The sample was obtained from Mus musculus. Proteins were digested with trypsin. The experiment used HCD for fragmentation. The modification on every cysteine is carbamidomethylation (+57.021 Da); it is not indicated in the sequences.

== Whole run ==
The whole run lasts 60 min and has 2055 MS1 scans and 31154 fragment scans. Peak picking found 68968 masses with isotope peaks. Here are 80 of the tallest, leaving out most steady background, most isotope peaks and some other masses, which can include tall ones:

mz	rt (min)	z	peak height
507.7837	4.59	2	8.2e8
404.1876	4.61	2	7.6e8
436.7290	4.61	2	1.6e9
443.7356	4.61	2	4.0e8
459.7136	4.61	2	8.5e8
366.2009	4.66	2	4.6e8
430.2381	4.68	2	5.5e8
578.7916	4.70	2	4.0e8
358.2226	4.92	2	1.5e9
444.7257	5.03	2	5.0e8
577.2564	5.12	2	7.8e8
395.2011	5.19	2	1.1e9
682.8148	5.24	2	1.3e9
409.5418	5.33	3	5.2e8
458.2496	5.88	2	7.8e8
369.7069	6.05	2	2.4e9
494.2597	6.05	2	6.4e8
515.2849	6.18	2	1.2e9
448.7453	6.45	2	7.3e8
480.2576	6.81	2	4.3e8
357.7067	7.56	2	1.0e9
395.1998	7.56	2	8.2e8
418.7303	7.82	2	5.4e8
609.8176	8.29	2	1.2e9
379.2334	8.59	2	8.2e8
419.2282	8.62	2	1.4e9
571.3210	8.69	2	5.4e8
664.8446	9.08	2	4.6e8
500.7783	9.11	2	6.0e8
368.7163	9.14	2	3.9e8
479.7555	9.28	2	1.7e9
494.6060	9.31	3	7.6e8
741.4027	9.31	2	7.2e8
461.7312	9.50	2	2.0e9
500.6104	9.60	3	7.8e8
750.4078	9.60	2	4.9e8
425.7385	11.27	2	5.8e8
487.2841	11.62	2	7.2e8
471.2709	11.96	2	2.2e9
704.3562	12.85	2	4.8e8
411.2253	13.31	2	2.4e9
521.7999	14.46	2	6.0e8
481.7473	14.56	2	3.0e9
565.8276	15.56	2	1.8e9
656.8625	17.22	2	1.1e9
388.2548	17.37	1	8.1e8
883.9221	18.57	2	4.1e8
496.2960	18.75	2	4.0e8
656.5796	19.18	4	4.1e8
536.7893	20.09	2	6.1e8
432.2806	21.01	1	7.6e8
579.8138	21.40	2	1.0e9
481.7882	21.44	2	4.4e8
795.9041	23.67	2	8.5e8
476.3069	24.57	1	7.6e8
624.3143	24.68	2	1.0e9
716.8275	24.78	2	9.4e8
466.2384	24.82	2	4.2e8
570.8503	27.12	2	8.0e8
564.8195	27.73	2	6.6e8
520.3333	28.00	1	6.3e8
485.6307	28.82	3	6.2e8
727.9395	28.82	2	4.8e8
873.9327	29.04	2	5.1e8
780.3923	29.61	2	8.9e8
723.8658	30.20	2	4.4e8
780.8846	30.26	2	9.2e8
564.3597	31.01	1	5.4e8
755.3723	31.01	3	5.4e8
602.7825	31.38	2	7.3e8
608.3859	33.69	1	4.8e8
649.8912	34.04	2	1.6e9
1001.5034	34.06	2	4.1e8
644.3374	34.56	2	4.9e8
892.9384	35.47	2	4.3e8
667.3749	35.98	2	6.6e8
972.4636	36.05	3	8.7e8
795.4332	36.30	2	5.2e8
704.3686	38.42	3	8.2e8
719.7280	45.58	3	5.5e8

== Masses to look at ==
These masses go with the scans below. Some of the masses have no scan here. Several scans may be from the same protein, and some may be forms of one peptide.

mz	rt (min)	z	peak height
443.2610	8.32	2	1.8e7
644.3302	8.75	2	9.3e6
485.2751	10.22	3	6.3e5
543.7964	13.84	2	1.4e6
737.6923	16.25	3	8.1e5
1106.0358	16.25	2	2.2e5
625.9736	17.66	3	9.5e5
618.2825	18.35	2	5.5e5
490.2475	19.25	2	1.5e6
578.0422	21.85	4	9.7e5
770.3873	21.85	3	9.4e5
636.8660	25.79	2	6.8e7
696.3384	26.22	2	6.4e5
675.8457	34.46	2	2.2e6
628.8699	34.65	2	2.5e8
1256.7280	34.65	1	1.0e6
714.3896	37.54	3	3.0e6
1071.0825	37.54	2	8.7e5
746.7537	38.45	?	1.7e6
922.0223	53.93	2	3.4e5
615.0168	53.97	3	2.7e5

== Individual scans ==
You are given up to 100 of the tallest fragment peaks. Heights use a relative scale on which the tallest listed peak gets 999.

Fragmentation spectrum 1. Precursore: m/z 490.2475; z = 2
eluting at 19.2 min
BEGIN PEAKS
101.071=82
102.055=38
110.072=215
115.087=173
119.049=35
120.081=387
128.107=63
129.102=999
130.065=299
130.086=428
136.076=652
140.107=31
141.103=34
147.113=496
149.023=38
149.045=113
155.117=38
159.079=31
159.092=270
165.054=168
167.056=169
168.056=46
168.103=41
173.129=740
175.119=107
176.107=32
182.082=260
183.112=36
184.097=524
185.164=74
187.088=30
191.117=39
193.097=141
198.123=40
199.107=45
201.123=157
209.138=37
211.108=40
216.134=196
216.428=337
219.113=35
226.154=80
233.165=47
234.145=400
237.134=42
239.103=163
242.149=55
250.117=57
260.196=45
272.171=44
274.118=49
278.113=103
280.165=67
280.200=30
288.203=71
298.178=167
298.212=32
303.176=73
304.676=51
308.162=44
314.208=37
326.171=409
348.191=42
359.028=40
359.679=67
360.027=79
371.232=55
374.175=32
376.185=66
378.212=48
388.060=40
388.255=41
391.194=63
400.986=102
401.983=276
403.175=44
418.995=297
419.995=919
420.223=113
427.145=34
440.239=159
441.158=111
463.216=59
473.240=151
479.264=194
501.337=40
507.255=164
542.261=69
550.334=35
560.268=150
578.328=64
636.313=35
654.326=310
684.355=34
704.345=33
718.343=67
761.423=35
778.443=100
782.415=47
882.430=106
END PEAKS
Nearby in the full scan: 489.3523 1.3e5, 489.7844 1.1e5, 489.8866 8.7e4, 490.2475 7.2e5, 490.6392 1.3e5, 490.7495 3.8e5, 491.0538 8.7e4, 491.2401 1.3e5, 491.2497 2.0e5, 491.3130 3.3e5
Best hit: PK[+100.0160]FSWSK - probable
Source protein: Contactin-1 (Cntn1, P12960)
Ion assignments: imm F at 120.081, y1-H2O+ at 129.102, y1-NH3+ at 130.086, y1+ at 147.113, imm W at 159.092, y2-H2O+ at 216.134, y2+ at 234.145, a2+ at 298.178, b2-H2O+ at 308.162, b2+ at 326.171, y3+ at 420.223, int(K[+100.0160]FS) at 463.216, b3+ at 473.240, y4+ at 507.255, b4-H2O+ at 542.261, b4+ at 560.268, y5-H2O+ at 636.313, y5+ at 654.326, y6+ at 882.430

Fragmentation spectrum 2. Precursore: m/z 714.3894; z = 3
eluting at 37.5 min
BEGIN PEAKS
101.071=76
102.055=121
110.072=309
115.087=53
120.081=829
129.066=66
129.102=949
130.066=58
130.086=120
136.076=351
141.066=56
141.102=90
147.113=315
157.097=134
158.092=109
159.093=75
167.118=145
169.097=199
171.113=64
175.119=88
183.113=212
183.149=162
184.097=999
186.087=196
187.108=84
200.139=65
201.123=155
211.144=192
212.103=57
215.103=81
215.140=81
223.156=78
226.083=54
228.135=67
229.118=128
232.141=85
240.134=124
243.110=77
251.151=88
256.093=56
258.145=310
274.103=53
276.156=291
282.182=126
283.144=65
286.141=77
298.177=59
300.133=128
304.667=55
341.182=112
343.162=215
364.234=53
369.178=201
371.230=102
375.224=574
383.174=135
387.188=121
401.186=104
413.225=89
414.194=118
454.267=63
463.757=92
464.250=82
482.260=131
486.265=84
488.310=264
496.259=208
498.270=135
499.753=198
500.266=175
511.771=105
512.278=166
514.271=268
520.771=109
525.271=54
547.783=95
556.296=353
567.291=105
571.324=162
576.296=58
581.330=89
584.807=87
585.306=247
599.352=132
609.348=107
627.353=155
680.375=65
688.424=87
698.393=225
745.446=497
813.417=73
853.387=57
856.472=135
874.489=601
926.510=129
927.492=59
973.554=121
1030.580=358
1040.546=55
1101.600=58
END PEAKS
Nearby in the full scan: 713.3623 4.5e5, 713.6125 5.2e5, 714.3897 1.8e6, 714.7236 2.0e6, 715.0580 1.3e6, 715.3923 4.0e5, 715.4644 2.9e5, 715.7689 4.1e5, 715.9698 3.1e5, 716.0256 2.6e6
Best hit: IPAMTIAK[+100.0160]NAGVEGSLIVEK - secure
Source protein: 60 kDa heat shock protein, mitochondrial (Hspd1, P63038)
Ion assignments: imm E at 102.055, y1-H2O+ at 129.102, y2-NH3++ at 130.066, y1-NH3+ at 130.086, y1+ at 147.113, a2+ at 183.149, b2+ at 211.144, int(AGV) at 228.135, int(NAG) at 243.110, int(EGS-H2O) at 256.093, y2-H2O+ at 258.145, int(EGS) at 274.103, y2+ at 276.156, b3+ at 282.182, int(GVE) at 286.141, int(GVEG) at 343.162, int(GSLI) at 371.230, y3+ at 375.224, int(EGSL) at 387.188, int(PAMT) at 401.186, b4+ at 413.225, b8++ at 463.757, y4+ at 488.310, b5-H2O+ at 496.259, b9-H2O++ at 511.771, b5+ at 514.271, b9++ at 520.771, b10-NH3++ at 547.783, b10++ at 556.296, b11-NH3++ at 576.296, b11++ at 584.807, int(PAMTIA) at 585.306, b6-H2O+ at 609.348, b6+ at 627.353, b7-H2O+ at 680.375, y6+ at 688.424, b7+ at 698.393, y7+ at 745.446, y8-H2O+ at 856.472, y8+ at 874.489, b8+ at 926.510, y9+ at 973.554, y10+ at 1030.580, b9+ at 1040.546

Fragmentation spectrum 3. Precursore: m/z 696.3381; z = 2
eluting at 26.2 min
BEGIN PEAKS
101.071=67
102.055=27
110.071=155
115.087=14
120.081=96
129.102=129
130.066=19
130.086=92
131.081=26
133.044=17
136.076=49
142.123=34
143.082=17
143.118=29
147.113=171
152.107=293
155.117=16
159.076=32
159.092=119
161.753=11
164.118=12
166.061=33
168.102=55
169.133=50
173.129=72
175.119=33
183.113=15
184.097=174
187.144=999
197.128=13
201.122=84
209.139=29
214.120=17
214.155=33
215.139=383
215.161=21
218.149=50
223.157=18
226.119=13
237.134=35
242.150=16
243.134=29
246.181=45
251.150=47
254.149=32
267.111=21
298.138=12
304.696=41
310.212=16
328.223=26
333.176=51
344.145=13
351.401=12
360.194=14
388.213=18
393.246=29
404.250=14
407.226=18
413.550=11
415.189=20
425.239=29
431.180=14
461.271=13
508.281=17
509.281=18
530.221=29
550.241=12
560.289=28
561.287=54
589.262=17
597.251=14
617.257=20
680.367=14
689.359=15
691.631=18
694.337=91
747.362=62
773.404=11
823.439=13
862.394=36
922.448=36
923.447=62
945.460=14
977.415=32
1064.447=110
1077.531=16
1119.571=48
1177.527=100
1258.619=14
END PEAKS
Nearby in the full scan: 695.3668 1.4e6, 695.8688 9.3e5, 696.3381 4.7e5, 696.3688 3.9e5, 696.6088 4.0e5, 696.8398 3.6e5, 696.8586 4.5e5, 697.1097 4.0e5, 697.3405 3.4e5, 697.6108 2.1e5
Best hit: TILSDDWK[+100.0160]DAK - secure
Source protein: Contactin-1 (Cntn1, P12960)
Ion assignments: y1-H2O+ at 129.102, y1-NH3+ at 130.086, y1+ at 147.113, imm W at 159.092, a2+ at 187.144, b2-H2O+ at 197.128, y2-NH3+ at 201.122, b2+ at 215.139, y2+ at 218.149, b3-H2O+ at 310.212, b3+ at 328.223, y3+ at 333.176, int(K[+100.0160]D) at 344.145, int(DWK[+100.0160]) at 530.221, y4+ at 561.287, y9++ at 589.262, y5+ at 747.362, y6+ at 862.394, y7+ at 977.415, y8+ at 1064.447, y9+ at 1177.527

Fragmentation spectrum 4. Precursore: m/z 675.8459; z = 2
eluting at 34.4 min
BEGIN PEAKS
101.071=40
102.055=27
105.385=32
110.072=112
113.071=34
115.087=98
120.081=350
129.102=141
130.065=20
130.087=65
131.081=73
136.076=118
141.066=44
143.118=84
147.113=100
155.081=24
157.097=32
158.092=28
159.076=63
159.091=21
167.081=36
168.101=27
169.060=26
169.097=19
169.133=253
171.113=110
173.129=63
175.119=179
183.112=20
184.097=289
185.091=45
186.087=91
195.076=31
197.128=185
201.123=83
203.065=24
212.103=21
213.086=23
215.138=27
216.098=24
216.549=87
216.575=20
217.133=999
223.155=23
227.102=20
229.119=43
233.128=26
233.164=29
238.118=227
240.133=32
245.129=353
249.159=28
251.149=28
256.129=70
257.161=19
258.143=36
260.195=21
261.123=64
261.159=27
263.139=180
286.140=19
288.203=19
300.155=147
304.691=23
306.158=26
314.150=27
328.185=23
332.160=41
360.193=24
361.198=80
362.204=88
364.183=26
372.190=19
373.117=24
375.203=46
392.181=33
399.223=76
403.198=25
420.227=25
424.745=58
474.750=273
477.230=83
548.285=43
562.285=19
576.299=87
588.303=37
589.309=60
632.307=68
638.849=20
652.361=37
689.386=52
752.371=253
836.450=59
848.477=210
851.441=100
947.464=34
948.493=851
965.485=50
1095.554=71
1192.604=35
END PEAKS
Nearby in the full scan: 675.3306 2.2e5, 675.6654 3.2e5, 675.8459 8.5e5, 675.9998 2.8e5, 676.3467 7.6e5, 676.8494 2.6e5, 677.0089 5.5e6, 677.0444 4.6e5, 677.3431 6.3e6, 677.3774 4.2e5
Best hit: ASPFPVYK[+100.0160]WR - secure
Source protein: Contactin-1 (Cntn1, P12960)
Ion assignments: imm F at 120.081, a2+ at 131.081, imm Y at 136.076, b2-H2O+ at 141.066, y1-NH3+ at 158.092, b2+ at 159.076, imm W at 159.091, y1+ at 175.119, b3-H2O+ at 238.118, b3+ at 256.129, int(SPF-H2O) at 314.150, int(SPF) at 332.160, int(PVY) at 360.193, y2+ at 361.198, a4+ at 375.203, b4+ at 403.198, y6++ at 474.750, y7++ at 548.285, y8-NH3++ at 588.303, y3+ at 589.309, y4+ at 752.371, y5+ at 851.441, y6+ at 948.493, y7+ at 1095.554, y8+ at 1192.604

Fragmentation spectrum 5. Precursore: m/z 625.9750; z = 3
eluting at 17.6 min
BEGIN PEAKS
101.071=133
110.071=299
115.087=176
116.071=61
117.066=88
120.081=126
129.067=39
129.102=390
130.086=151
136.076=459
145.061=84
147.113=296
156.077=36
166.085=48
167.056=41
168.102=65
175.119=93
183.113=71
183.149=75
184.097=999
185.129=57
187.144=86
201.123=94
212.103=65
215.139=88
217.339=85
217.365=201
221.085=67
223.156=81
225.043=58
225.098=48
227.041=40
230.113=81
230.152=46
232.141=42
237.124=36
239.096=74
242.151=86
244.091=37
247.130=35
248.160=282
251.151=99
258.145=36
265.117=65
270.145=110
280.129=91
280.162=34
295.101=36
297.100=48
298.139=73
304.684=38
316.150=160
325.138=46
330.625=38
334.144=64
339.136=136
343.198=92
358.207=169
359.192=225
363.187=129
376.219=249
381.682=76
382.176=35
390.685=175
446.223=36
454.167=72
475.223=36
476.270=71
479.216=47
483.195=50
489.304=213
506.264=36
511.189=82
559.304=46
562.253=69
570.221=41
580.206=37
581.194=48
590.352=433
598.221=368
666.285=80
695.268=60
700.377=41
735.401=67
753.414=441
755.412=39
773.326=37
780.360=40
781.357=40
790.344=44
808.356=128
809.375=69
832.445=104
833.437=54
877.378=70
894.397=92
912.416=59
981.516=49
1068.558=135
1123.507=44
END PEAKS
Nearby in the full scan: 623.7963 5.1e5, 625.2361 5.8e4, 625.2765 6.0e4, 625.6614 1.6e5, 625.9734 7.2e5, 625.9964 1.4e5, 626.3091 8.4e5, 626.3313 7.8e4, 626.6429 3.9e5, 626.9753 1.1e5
Best hit: GSDNHSPISK[+100.0160]YTIQTK - secure
Source protein: Contactin-1 (Cntn1, P12960)
Ion assignments: imm Q at 101.071, imm H at 110.071, y2-NH3++ at 116.071, a2+ at 117.066, y1-H2O+ at 129.102, y1-NH3+ at 130.086, imm Y at 136.076, b2+ at 145.061, y1+ at 147.113, int(IS-H2O) at 183.113, int(TI-CO) at 187.144, int(IS) at 201.123, int(QT-H2O) at 212.103, int(TI) at 215.139, int(HS) at 225.098, int(QT) at 230.113, y2-H2O+ at 230.152, int(YT-CO) at 237.124, int(IQ) at 242.151, y2+ at 248.160, int(YT) at 265.117, int(SK[+100.0160]-H2O) at 298.139, int(SK[+100.0160]) at 316.150, b7-H2O++ at 339.136, int(TIQ) at 343.198, y3-H2O+ at 358.207, y3-NH3+ at 359.192, y3+ at 376.219, int(SDNH) at 454.167, int(SK[+100.0160]Y) at 479.216, a5+ at 483.195, y4+ at 489.304, int(YTIQ) at 506.264, b5+ at 511.189, b10++ at 562.253, b6-H2O+ at 580.206, b6-NH3+ at 581.194, y5+ at 590.352, b6+ at 598.221, b7+ at 695.268, y6-H2O+ at 735.401, y6+ at 753.414, a8+ at 780.360, a8+ iso1 at 781.357, b8-H2O+ at 790.344, b8+ at 808.356, b9-H2O+ at 877.378, y7+ at 981.516, y8+ at 1068.558, b10+ at 1123.507

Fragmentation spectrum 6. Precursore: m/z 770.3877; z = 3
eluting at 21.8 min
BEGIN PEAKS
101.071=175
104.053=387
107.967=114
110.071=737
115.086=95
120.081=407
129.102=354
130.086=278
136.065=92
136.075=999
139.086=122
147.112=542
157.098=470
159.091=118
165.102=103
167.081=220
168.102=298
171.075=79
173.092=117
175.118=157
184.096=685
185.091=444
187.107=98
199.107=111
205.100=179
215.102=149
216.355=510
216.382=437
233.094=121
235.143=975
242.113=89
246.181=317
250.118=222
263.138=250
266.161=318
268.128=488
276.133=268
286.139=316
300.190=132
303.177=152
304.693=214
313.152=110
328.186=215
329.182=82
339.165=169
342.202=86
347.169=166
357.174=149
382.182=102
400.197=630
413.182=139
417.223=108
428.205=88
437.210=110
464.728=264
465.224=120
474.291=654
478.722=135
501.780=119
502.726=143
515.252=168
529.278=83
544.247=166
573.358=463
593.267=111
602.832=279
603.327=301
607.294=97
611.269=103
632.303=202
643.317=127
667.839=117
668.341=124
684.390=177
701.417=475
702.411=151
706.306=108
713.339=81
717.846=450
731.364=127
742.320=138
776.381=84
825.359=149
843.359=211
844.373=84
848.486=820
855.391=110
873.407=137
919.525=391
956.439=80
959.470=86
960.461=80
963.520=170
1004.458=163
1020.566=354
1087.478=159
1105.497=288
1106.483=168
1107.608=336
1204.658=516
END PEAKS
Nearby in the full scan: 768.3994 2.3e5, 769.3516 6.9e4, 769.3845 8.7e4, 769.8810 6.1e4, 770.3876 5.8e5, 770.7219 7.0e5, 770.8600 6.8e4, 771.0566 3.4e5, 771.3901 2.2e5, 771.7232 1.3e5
Best hit: YVHKDETMTPSTAFQVK[+100.0160]VK - secure
Source protein: Contactin-1 (Cntn1, P12960)
Ion assignments: imm Q at 101.071, imm M at 104.053, imm H at 110.071, imm F at 120.081, y1-H2O+ at 129.102, y1-NH3+ at 130.086, imm Y at 136.075, y1+ at 147.112, int(PS-CO) at 157.098, int(PS-H2O) at 167.081, int(TA) at 173.092, int(PS) at 185.091, int(TP) at 199.107, int(TM-CO) at 205.100, int(TM) at 233.094, a2+ at 235.143, y2+ at 246.181, b2+ at 263.138, int(HK) at 266.161, int(TPS-H2O) at 268.128, int(FQ) at 276.133, int(TPS) at 286.139, int(VK[+100.0160]-CO) at 300.190, int(VK[+100.0160]) at 328.186, int(AFQ) at 347.169, int(PSTA) at 357.174, b3-H2O+ at 382.182, b3+ at 400.197, b7-H2O++ at 428.205, b7++ at 437.210, y3+ at 474.291, y8-H2O++ at 501.780, b8++ at 502.726, b9-H2O++ at 544.247, y4+ at 573.358, b10-NH3++ at 593.267, y10++ at 602.832, int(PSTAFQ) at 632.303, b5+ at 643.317, y5-NH3+ at 684.390, y5+ at 701.417, y6+ at 848.486, b7-H2O+ at 855.391, b7+ at 873.407, y7+ at 919.525, b8+ at 1004.458, y8+ at 1020.566, b9-H2O+ at 1087.478, b9+ at 1105.497, y9+ at 1107.608, y10+ at 1204.658

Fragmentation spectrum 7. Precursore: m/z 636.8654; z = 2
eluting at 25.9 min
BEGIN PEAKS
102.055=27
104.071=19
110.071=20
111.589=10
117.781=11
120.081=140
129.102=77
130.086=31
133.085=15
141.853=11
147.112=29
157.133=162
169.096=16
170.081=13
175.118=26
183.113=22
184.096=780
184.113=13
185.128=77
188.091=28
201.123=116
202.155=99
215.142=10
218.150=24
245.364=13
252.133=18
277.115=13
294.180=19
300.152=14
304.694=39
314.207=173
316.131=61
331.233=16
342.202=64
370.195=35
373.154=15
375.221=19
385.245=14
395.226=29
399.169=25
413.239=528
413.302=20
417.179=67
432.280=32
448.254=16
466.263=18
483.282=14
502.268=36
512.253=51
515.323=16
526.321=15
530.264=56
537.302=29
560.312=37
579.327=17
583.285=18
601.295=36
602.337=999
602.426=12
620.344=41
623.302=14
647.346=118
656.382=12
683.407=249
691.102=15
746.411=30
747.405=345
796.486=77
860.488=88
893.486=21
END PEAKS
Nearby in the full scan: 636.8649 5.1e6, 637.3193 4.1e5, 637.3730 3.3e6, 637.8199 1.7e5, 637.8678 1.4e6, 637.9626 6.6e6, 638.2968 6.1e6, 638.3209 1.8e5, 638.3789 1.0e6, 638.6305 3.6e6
Best hit: ALK[+100.0160]IPAM[+15.9949]TIAK - secure
Source protein: 60 kDa heat shock protein, mitochondrial (Hspd1, P63038)
Ion assignments: y1-H2O+ at 129.102, y1-NH3+ at 130.086, y1+ at 147.112, a2+ at 157.133, b2+ at 185.128, y2-NH3+ at 201.123, y2+ at 218.150, y3-NH3+ at 314.207, int(PAM[+15.9949]) at 316.131, y3+ at 331.233, a3+ at 385.245, b3-H2O+ at 395.226, b3+ at 413.239, int(PAM[+15.9949]T) at 417.179, y4+ at 432.280, b4+ at 526.321, int(PAM[+15.9949]TI) at 530.264, int(PAM[+15.9949]TIA) at 601.295, y7-CH4SO+ at 683.407, y7+ at 747.405, y8-CH4SO+ at 796.486, y8+ at 860.488

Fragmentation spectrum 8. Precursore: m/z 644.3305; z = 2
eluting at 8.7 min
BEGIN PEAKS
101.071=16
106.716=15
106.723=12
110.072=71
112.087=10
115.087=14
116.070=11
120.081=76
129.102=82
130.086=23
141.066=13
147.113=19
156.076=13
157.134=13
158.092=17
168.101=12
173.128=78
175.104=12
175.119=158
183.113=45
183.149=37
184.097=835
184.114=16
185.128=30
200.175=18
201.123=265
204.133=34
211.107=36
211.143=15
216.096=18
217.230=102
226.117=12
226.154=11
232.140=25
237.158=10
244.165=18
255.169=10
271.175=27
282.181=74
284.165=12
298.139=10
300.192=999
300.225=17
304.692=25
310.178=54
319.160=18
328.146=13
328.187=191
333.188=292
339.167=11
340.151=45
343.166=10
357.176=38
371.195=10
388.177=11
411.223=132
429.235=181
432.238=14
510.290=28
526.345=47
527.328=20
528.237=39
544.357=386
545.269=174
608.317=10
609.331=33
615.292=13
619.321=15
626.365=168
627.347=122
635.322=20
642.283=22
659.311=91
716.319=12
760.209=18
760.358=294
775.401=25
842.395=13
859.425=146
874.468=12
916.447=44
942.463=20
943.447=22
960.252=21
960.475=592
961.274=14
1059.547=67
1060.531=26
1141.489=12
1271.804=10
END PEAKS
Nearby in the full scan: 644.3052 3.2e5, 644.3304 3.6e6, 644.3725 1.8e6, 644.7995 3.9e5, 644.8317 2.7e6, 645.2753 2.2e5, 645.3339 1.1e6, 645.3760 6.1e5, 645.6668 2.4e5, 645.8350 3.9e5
Best hit: K[+100.0160]VTVTNPDTGR - secure
Source protein: Contactin-1 (Cntn1, P12960)
Ion assignments: imm R-NH3 at 112.087, y1-NH3+ at 158.092, y1+ at 175.119, a1+ at 201.123, int(TN) at 216.096, y2+ at 232.140, a2+ at 300.192, b2-H2O+ at 310.178, b2+ at 328.187, y3+ at 333.188, b3-H2O+ at 411.223, b3+ at 429.235, b4-H2O+ at 510.290, y5-NH3+ at 528.237, y5+ at 545.269, precursor-H2O++ at 635.322, y6-NH3+ at 642.283, y6+ at 659.311, y7+ at 760.358, y8-NH3+ at 842.395, y8+ at 859.425, y9-H2O+ at 942.463, y9-NH3+ at 943.447, y9+ at 960.475, y10+ at 1059.547

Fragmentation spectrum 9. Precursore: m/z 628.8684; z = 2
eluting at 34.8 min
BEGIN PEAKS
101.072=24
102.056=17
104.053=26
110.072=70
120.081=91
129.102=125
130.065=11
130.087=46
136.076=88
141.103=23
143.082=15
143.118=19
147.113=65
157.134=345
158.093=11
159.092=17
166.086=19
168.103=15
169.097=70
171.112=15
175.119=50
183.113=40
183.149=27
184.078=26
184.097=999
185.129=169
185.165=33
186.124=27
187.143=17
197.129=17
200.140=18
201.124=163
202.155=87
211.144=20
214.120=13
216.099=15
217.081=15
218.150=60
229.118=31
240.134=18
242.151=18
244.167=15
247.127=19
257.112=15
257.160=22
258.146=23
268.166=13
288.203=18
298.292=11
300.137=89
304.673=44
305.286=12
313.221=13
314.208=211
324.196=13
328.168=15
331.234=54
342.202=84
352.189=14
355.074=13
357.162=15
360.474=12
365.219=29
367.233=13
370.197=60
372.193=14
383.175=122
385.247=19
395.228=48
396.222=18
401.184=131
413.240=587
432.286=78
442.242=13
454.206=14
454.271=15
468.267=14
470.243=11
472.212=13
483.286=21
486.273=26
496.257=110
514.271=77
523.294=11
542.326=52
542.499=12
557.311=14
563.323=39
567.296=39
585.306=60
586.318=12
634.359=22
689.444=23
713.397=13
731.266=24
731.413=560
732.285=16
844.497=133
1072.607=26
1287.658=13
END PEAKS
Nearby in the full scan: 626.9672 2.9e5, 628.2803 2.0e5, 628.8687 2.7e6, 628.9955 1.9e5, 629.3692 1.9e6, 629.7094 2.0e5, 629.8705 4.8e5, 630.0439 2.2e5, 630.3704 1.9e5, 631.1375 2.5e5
Relative to scan 7, the neutral mass is about 15.99 Da lighter. Recurring here: scan 7's b2+, b3+, y1+, y2+, y3+ and y4+. Moved by the same mass: scan 7's y7+ to 731.413, y8+ to 844.497.
Best hit: ALK[+100.0160]IPAMTIAK - secure
Source protein: 60 kDa heat shock protein, mitochondrial (Hspd1, P63038)
Ion assignments: imm M at 104.053, y1-H2O+ at 129.102, y1-NH3+ at 130.087, int(PA-CO) at 141.103, y1+ at 147.113, a2+ at 157.134, int(PA) at 169.097, int(IP-CO) at 183.149, b2+ at 185.129, y2-H2O+ at 200.140, y2-NH3+ at 201.124, int(IP) at 211.144, y2+ at 218.150, int(PAM) at 300.137, y3-H2O+ at 313.221, y3-NH3+ at 314.208, y3+ at 331.234, int(LK[+100.0160]) at 342.202, a3+ at 385.247, b3-H2O+ at 395.228, int(PAMT) at 401.184, b3+ at 413.240, y4+ at 432.286, int(PAMTI) at 514.271, y5+ at 563.323, int(PAMTIA) at 585.306, y6+ at 634.359, y7-H2O+ at 713.397, y7+ at 731.413, y8+ at 844.497, y9+ at 1072.607

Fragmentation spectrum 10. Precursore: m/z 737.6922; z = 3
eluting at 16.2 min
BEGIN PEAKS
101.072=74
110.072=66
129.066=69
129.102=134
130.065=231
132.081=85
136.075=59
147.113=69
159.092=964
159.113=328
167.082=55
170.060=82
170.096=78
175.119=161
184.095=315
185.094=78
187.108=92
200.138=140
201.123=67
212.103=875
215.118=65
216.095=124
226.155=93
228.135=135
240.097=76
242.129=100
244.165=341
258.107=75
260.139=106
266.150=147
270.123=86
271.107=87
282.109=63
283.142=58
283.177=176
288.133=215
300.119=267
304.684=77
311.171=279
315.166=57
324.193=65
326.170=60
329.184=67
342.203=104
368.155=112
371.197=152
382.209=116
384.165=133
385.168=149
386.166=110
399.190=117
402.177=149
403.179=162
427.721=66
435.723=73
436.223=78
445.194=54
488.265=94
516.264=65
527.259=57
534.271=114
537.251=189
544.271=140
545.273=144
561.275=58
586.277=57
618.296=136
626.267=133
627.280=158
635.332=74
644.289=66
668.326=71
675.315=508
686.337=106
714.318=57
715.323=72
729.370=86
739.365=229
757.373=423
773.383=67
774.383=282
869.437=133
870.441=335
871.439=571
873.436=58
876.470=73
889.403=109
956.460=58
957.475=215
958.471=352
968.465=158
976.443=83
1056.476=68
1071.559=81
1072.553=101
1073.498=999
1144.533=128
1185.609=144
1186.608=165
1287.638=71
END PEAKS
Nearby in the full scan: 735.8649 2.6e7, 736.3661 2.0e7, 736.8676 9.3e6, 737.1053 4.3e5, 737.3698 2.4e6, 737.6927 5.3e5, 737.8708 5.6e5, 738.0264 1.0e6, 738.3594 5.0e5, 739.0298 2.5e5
Best hit: IK[+100.0160]TDGAAPNVAPSDVGGGGGTNR - secure
Source protein: Contactin-1 (Cntn1, P12960)
Ion assignments: y1+ at 175.119, y4-H2O++ at 215.118, int(PSD-H2O) at 282.109, int(APN) at 283.142, int(PSD) at 300.119, int(PNV) at 311.171, b2-H2O+ at 324.193, b2+ at 342.203, int(APNV) at 382.209, int(PSDV) at 399.190, b8++ at 427.721, int(K[+100.0160]TD) at 445.194, b10++ at 534.271, y12++ at 537.251, y6+ at 561.275, y7+ at 618.296, b6-H2O+ at 668.326, y8+ at 675.315, b6+ at 686.337, b7-H2O+ at 739.365, b7+ at 757.373, y9+ at 774.383, y10+ at 889.403, b9+ at 968.465, y11+ at 976.443, y12-NH3+ at 1056.476, y12+ at 1073.498, y13+ at 1144.533

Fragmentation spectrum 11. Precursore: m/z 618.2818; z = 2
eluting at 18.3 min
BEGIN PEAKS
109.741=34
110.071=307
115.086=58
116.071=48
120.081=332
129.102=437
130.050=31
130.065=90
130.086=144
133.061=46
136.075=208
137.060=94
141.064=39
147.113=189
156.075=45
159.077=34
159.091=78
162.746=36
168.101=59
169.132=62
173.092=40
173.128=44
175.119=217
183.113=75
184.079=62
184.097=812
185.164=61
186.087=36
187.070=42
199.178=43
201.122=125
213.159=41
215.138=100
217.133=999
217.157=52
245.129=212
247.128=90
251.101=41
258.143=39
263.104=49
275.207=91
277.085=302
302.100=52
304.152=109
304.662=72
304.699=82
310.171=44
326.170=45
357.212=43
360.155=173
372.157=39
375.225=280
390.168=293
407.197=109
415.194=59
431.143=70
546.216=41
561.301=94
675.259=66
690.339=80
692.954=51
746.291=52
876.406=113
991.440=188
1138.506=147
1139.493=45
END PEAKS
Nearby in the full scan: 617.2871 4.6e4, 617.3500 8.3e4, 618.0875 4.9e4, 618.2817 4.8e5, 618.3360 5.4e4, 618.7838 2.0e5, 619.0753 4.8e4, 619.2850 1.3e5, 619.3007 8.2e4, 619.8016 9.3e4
Best hit: PFDGEEWK[+100.0160]K - probable
Source protein: Contactin-1 (Cntn1, P12960)
Ion assignments: imm F at 120.081, y1-H2O+ at 129.102, y1-NH3+ at 130.086, y1+ at 147.113, imm W at 159.091, a2+ at 217.133, b2+ at 245.129, int(DGE) at 302.100, y2-H2O+ at 357.212, b3+ at 360.155, y2+ at 375.225, int(DGEE) at 431.143, b5+ at 546.216, y3+ at 561.301, b6+ at 675.259, y4+ at 690.339, y6+ at 876.406, y7+ at 991.440, y8+ at 1138.506

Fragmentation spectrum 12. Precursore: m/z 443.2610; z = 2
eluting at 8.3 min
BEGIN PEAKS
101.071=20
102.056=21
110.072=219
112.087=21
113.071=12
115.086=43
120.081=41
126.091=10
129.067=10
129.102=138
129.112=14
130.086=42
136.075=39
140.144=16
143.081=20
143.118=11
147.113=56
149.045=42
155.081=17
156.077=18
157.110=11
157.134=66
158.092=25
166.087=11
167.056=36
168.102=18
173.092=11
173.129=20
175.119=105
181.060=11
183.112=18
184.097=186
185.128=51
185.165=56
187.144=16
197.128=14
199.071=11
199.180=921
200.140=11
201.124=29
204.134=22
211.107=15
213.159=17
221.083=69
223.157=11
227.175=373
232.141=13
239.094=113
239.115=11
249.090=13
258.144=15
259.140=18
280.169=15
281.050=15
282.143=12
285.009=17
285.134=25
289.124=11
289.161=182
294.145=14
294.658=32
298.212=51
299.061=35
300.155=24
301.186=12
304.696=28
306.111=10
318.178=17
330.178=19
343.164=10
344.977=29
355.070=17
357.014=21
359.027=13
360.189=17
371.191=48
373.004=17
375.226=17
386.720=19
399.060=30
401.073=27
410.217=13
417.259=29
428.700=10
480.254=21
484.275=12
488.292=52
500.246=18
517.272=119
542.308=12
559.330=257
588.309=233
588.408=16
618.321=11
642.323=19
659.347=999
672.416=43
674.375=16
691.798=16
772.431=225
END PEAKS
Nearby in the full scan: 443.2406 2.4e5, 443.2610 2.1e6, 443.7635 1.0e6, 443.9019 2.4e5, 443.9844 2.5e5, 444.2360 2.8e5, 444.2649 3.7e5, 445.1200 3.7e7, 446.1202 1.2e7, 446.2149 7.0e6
Best hit: ILAAK[+100.0160]GGR - secure
Source protein: Contactin-1 (Cntn1, P12960)
Ion assignments: imm R-NH3 at 112.087, int(AA-CO) at 115.086, imm R at 129.112, int(AA) at 143.081, y1-H2O+ at 157.110, int(LA-CO) at 157.134, y1-NH3+ at 158.092, y1+ at 175.119, int(LA) at 185.128, a2+ at 199.180, b2+ at 227.175, y2+ at 232.141, y4++ at 259.140, y3+ at 289.161, y5++ at 294.658, b3+ at 298.212, int(AK[+100.0160]) at 300.155, y6++ at 330.178, int(AAK[+100.0160]) at 371.191, y7++ at 386.720, int(LAAK[+100.0160]) at 484.275, y4-NH3+ at 500.246, y4+ at 517.272, y5+ at 588.309, y6-NH3+ at 642.323, y6+ at 659.347, y7+ at 772.431

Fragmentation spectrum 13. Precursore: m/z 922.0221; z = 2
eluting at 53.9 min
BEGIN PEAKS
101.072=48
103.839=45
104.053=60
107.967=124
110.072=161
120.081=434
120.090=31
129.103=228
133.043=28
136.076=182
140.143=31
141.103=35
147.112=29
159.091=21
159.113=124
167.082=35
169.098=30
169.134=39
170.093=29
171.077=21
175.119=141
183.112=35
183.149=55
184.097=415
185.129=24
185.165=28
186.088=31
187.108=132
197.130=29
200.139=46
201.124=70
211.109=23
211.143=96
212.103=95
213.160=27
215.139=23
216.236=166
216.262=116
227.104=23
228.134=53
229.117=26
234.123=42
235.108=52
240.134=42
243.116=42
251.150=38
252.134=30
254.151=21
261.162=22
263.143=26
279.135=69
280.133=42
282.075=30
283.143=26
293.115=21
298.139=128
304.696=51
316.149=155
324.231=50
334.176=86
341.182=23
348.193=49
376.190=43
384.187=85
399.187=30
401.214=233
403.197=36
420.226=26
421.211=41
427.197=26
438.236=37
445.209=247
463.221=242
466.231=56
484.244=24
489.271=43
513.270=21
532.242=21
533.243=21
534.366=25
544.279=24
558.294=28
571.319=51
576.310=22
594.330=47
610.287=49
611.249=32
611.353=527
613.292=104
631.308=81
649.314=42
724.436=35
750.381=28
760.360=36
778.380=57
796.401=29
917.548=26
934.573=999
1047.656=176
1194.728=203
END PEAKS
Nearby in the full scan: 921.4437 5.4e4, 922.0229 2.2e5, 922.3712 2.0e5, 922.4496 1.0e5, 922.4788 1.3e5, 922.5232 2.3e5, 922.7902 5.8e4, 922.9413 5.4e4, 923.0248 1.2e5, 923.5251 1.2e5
Best hit: SVFSK[+100.0160]FIPLIPIPER - secure
Source protein: Contactin-1 (Cntn1, P12960)
Ion assignments: imm F at 120.081, a2+ at 159.113, b2-H2O+ at 169.098, y1+ at 175.119, int(IP-CO) at 183.149, b2+ at 187.108, int(IP) at 211.143, int(PE) at 227.104, int(FS) at 235.108, int(FI) at 261.162, int(SK[+100.0160]-H2O) at 298.139, int(SK[+100.0160]) at 316.149, int(IPL) at 324.231, b3+ at 334.176, int(K[+100.0160]F-CO) at 348.193, int(K[+100.0160]F) at 376.190, y3-NH3+ at 384.187, y3+ at 401.214, b4-H2O+ at 403.197, b4+ at 421.211, int(FSK[+100.0160]-H2O) at 445.209, int(FSK[+100.0160]) at 463.221, int(K[+100.0160]FI) at 489.271, int(PLIPI) at 534.366, y5-NH3+ at 594.330, int(FSK[+100.0160]F) at 610.287, y5+ at 611.353, b5-H2O+ at 631.308, b5+ at 649.314, y6+ at 724.436, b6-H2O+ at 778.380, y8-NH3+ at 917.548, y8+ at 934.573, y9+ at 1047.656, y10+ at 1194.728

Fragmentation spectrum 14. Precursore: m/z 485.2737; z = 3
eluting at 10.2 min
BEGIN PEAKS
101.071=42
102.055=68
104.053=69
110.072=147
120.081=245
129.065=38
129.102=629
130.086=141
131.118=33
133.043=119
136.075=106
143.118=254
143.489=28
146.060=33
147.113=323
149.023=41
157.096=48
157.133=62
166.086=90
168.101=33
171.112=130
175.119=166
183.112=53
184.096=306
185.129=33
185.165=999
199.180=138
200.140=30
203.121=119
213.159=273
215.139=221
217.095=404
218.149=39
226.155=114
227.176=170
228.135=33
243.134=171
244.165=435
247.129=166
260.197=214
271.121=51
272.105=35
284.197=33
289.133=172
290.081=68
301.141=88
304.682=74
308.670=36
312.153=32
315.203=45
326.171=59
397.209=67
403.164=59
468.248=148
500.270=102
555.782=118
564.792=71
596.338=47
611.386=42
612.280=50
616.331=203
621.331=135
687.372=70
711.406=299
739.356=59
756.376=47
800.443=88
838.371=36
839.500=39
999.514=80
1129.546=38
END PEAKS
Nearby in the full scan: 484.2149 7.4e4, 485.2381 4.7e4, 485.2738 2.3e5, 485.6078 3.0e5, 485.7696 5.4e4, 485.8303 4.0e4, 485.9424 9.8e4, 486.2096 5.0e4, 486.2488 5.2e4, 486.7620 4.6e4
Best hit: VIIECKPK[+100.0160]AAPK - favoured or VIIECK[+100.0160]PKAAPK - outside chance
The peaks do not settle the modification site.
Source protein: Contactin-1 (Cntn1, P12960)
Ion assignments (first sequence): imm E at 102.055, y1-H2O+ at 129.102, y1-NH3+ at 130.086, imm C(cam) at 133.043, y1+ at 147.113, a2+ at 185.165, b2+ at 213.159, y2-H2O+ at 226.155, y2+ at 244.165, y3+ at 315.203, int(PK[+100.0160]A) at 397.209, int(IEC) at 403.164, int(PK[+100.0160]AA) at 468.248, y8++ at 500.270, y9-H2O++ at 555.782, y9++ at 564.792, y10++ at 621.331, y6+ at 711.406, y7+ at 839.500

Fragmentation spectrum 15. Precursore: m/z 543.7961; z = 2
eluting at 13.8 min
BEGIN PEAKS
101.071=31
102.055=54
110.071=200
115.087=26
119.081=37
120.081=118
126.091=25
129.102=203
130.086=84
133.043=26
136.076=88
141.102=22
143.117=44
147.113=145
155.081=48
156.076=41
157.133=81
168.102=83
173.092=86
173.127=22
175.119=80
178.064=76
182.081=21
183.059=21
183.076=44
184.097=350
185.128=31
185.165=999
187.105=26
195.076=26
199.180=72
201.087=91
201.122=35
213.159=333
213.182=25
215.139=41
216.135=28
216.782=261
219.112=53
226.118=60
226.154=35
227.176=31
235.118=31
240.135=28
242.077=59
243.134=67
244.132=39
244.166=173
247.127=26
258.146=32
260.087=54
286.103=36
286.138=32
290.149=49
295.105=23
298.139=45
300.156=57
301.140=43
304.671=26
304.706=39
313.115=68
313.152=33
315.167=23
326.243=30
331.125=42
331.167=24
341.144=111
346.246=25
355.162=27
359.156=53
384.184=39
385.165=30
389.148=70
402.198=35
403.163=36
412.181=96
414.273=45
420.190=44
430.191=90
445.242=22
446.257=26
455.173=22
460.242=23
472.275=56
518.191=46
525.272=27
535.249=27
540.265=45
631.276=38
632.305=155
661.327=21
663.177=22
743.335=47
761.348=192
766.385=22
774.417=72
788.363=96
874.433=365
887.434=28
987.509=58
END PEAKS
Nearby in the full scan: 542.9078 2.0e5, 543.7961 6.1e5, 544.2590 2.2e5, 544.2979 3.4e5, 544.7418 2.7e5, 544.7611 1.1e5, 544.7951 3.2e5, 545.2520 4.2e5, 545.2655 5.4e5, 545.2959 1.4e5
Best hit: VIIECK[+100.0160]PK - secure
Source protein: Contactin-1 (Cntn1, P12960)
Ion assignments: imm E at 102.055, y1-H2O+ at 129.102, y1-NH3+ at 130.086, imm C(cam) at 133.043, y1+ at 147.113, a2+ at 185.165, b2+ at 213.159, y2-H2O+ at 226.154, y2+ at 244.166, b3+ at 326.243, int(IEC) at 403.163, y3+ at 472.275, int(ECK[+100.0160]) at 518.191, int(IECK[+100.0160]) at 631.276, y4+ at 632.305, y5-H2O+ at 743.335, y5+ at 761.348, y6+ at 874.433, y7+ at 987.509

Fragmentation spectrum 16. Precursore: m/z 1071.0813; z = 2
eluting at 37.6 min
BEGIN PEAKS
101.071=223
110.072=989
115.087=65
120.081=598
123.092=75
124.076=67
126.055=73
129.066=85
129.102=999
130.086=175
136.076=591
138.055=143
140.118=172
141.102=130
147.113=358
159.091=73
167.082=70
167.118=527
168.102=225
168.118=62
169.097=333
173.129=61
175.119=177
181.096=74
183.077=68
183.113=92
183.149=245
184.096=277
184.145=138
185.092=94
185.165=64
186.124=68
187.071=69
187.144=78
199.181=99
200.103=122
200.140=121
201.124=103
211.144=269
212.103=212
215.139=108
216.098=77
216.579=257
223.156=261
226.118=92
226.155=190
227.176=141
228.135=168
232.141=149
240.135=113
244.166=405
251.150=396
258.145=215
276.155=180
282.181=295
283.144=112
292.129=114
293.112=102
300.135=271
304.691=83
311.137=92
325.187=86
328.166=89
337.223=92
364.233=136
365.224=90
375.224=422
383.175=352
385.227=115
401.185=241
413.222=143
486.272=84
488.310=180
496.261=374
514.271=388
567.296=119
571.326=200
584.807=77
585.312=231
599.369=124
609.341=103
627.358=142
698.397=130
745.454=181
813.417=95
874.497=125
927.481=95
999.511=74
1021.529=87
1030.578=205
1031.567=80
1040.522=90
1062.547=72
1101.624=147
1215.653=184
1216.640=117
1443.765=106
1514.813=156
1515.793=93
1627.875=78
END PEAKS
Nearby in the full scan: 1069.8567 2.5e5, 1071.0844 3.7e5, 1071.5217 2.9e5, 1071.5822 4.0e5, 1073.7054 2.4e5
Same neutral mass as scan 2, at another charge and at about the same time. Shared peaks include that scan's b11++, y1+, y2+, y3+, y4+, y7+, y8+ and y10+.
Best hit: IPAMTIAK[+100.0160]NAGVEGSLIVEK - secure
Source protein: 60 kDa heat shock protein, mitochondrial (Hspd1, P63038)
Ion assignments: y1-H2O+ at 129.102, y1-NH3+ at 130.086, y1+ at 147.113, a2+ at 183.149, b2+ at 211.144, int(AGV) at 228.135, y2-H2O+ at 258.145, y2+ at 276.155, b3+ at 282.181, y3+ at 375.224, a4+ at 385.227, int(PAMT) at 401.185, b4+ at 413.222, a5+ at 486.272, y4+ at 488.310, b5-H2O+ at 496.261, b5+ at 514.271, b11++ at 584.807, int(PAMTIA) at 585.312, b6-H2O+ at 609.341, b6+ at 627.358, b7+ at 698.397, y7+ at 745.454, y8+ at 874.497, y10+ at 1030.578, precursor-NH3++ at 1062.547, y11+ at 1101.624, y12+ at 1215.653, y13+ at 1443.765, y14+ at 1514.813, y15+ at 1627.875

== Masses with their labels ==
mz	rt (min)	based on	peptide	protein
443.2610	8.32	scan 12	ILAAK[+100.0160]GGR	Cntn1
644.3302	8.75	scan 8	K[+100.0160]VTVTNPDTGR	Cntn1
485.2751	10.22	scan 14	VIIECKPK[+100.0160]AAPK (site uncertain)	Cntn1
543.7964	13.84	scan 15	VIIECK[+100.0160]PK	Cntn1
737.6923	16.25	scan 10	IK[+100.0160]TDGAAPNVAPSDVGGGGGTNR	Cntn1
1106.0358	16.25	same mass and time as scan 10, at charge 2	IK[+100.0160]TDGAAPNVAPSDVGGGGGTNR	Cntn1
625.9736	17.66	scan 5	GSDNHSPISK[+100.0160]YTIQTK	Cntn1
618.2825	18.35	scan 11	PFDGEEWK[+100.0160]K	Cntn1
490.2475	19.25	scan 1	PK[+100.0160]FSWSK	Cntn1
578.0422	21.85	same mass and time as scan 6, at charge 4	YVHKDETMTPSTAFQVK[+100.0160]VK	Cntn1
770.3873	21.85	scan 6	YVHKDETMTPSTAFQVK[+100.0160]VK	Cntn1
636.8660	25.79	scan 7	ALK[+100.0160]IPAM[+15.9949]TIAK	Hspd1
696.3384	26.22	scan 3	TILSDDWK[+100.0160]DAK	Cntn1
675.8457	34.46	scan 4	ASPFPVYK[+100.0160]WR	Cntn1
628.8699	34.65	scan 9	ALK[+100.0160]IPAMTIAK	Hspd1
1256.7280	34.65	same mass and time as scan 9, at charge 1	ALK[+100.0160]IPAMTIAK	Hspd1
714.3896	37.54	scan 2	IPAMTIAK[+100.0160]NAGVEGSLIVEK	Hspd1
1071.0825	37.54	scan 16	IPAMTIAK[+100.0160]NAGVEGSLIVEK	Hspd1
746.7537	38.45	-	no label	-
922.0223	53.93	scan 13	SVFSK[+100.0160]FIPLIPIPER	Cntn1
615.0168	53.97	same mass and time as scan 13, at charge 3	SVFSK[+100.0160]FIPLIPIPER	Cntn1

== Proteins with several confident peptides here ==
- Scans 1, 3, 4, 5, 6, 8, 10, 11, 12, 13, 14 and 15: 12 peptides of Contactin-1 (Cntn1, P12960). These scans cover residues 69-78, 221-235, 424-450, 629-655, 701-723 and 750-787 of its 1020 residues.
- Scans 2, 7, 9 and 16: 2 peptides of 60 kDa heat shock protein, mitochondrial (Hspd1, P63038). These scans cover residues 471-493 of its 573 residues.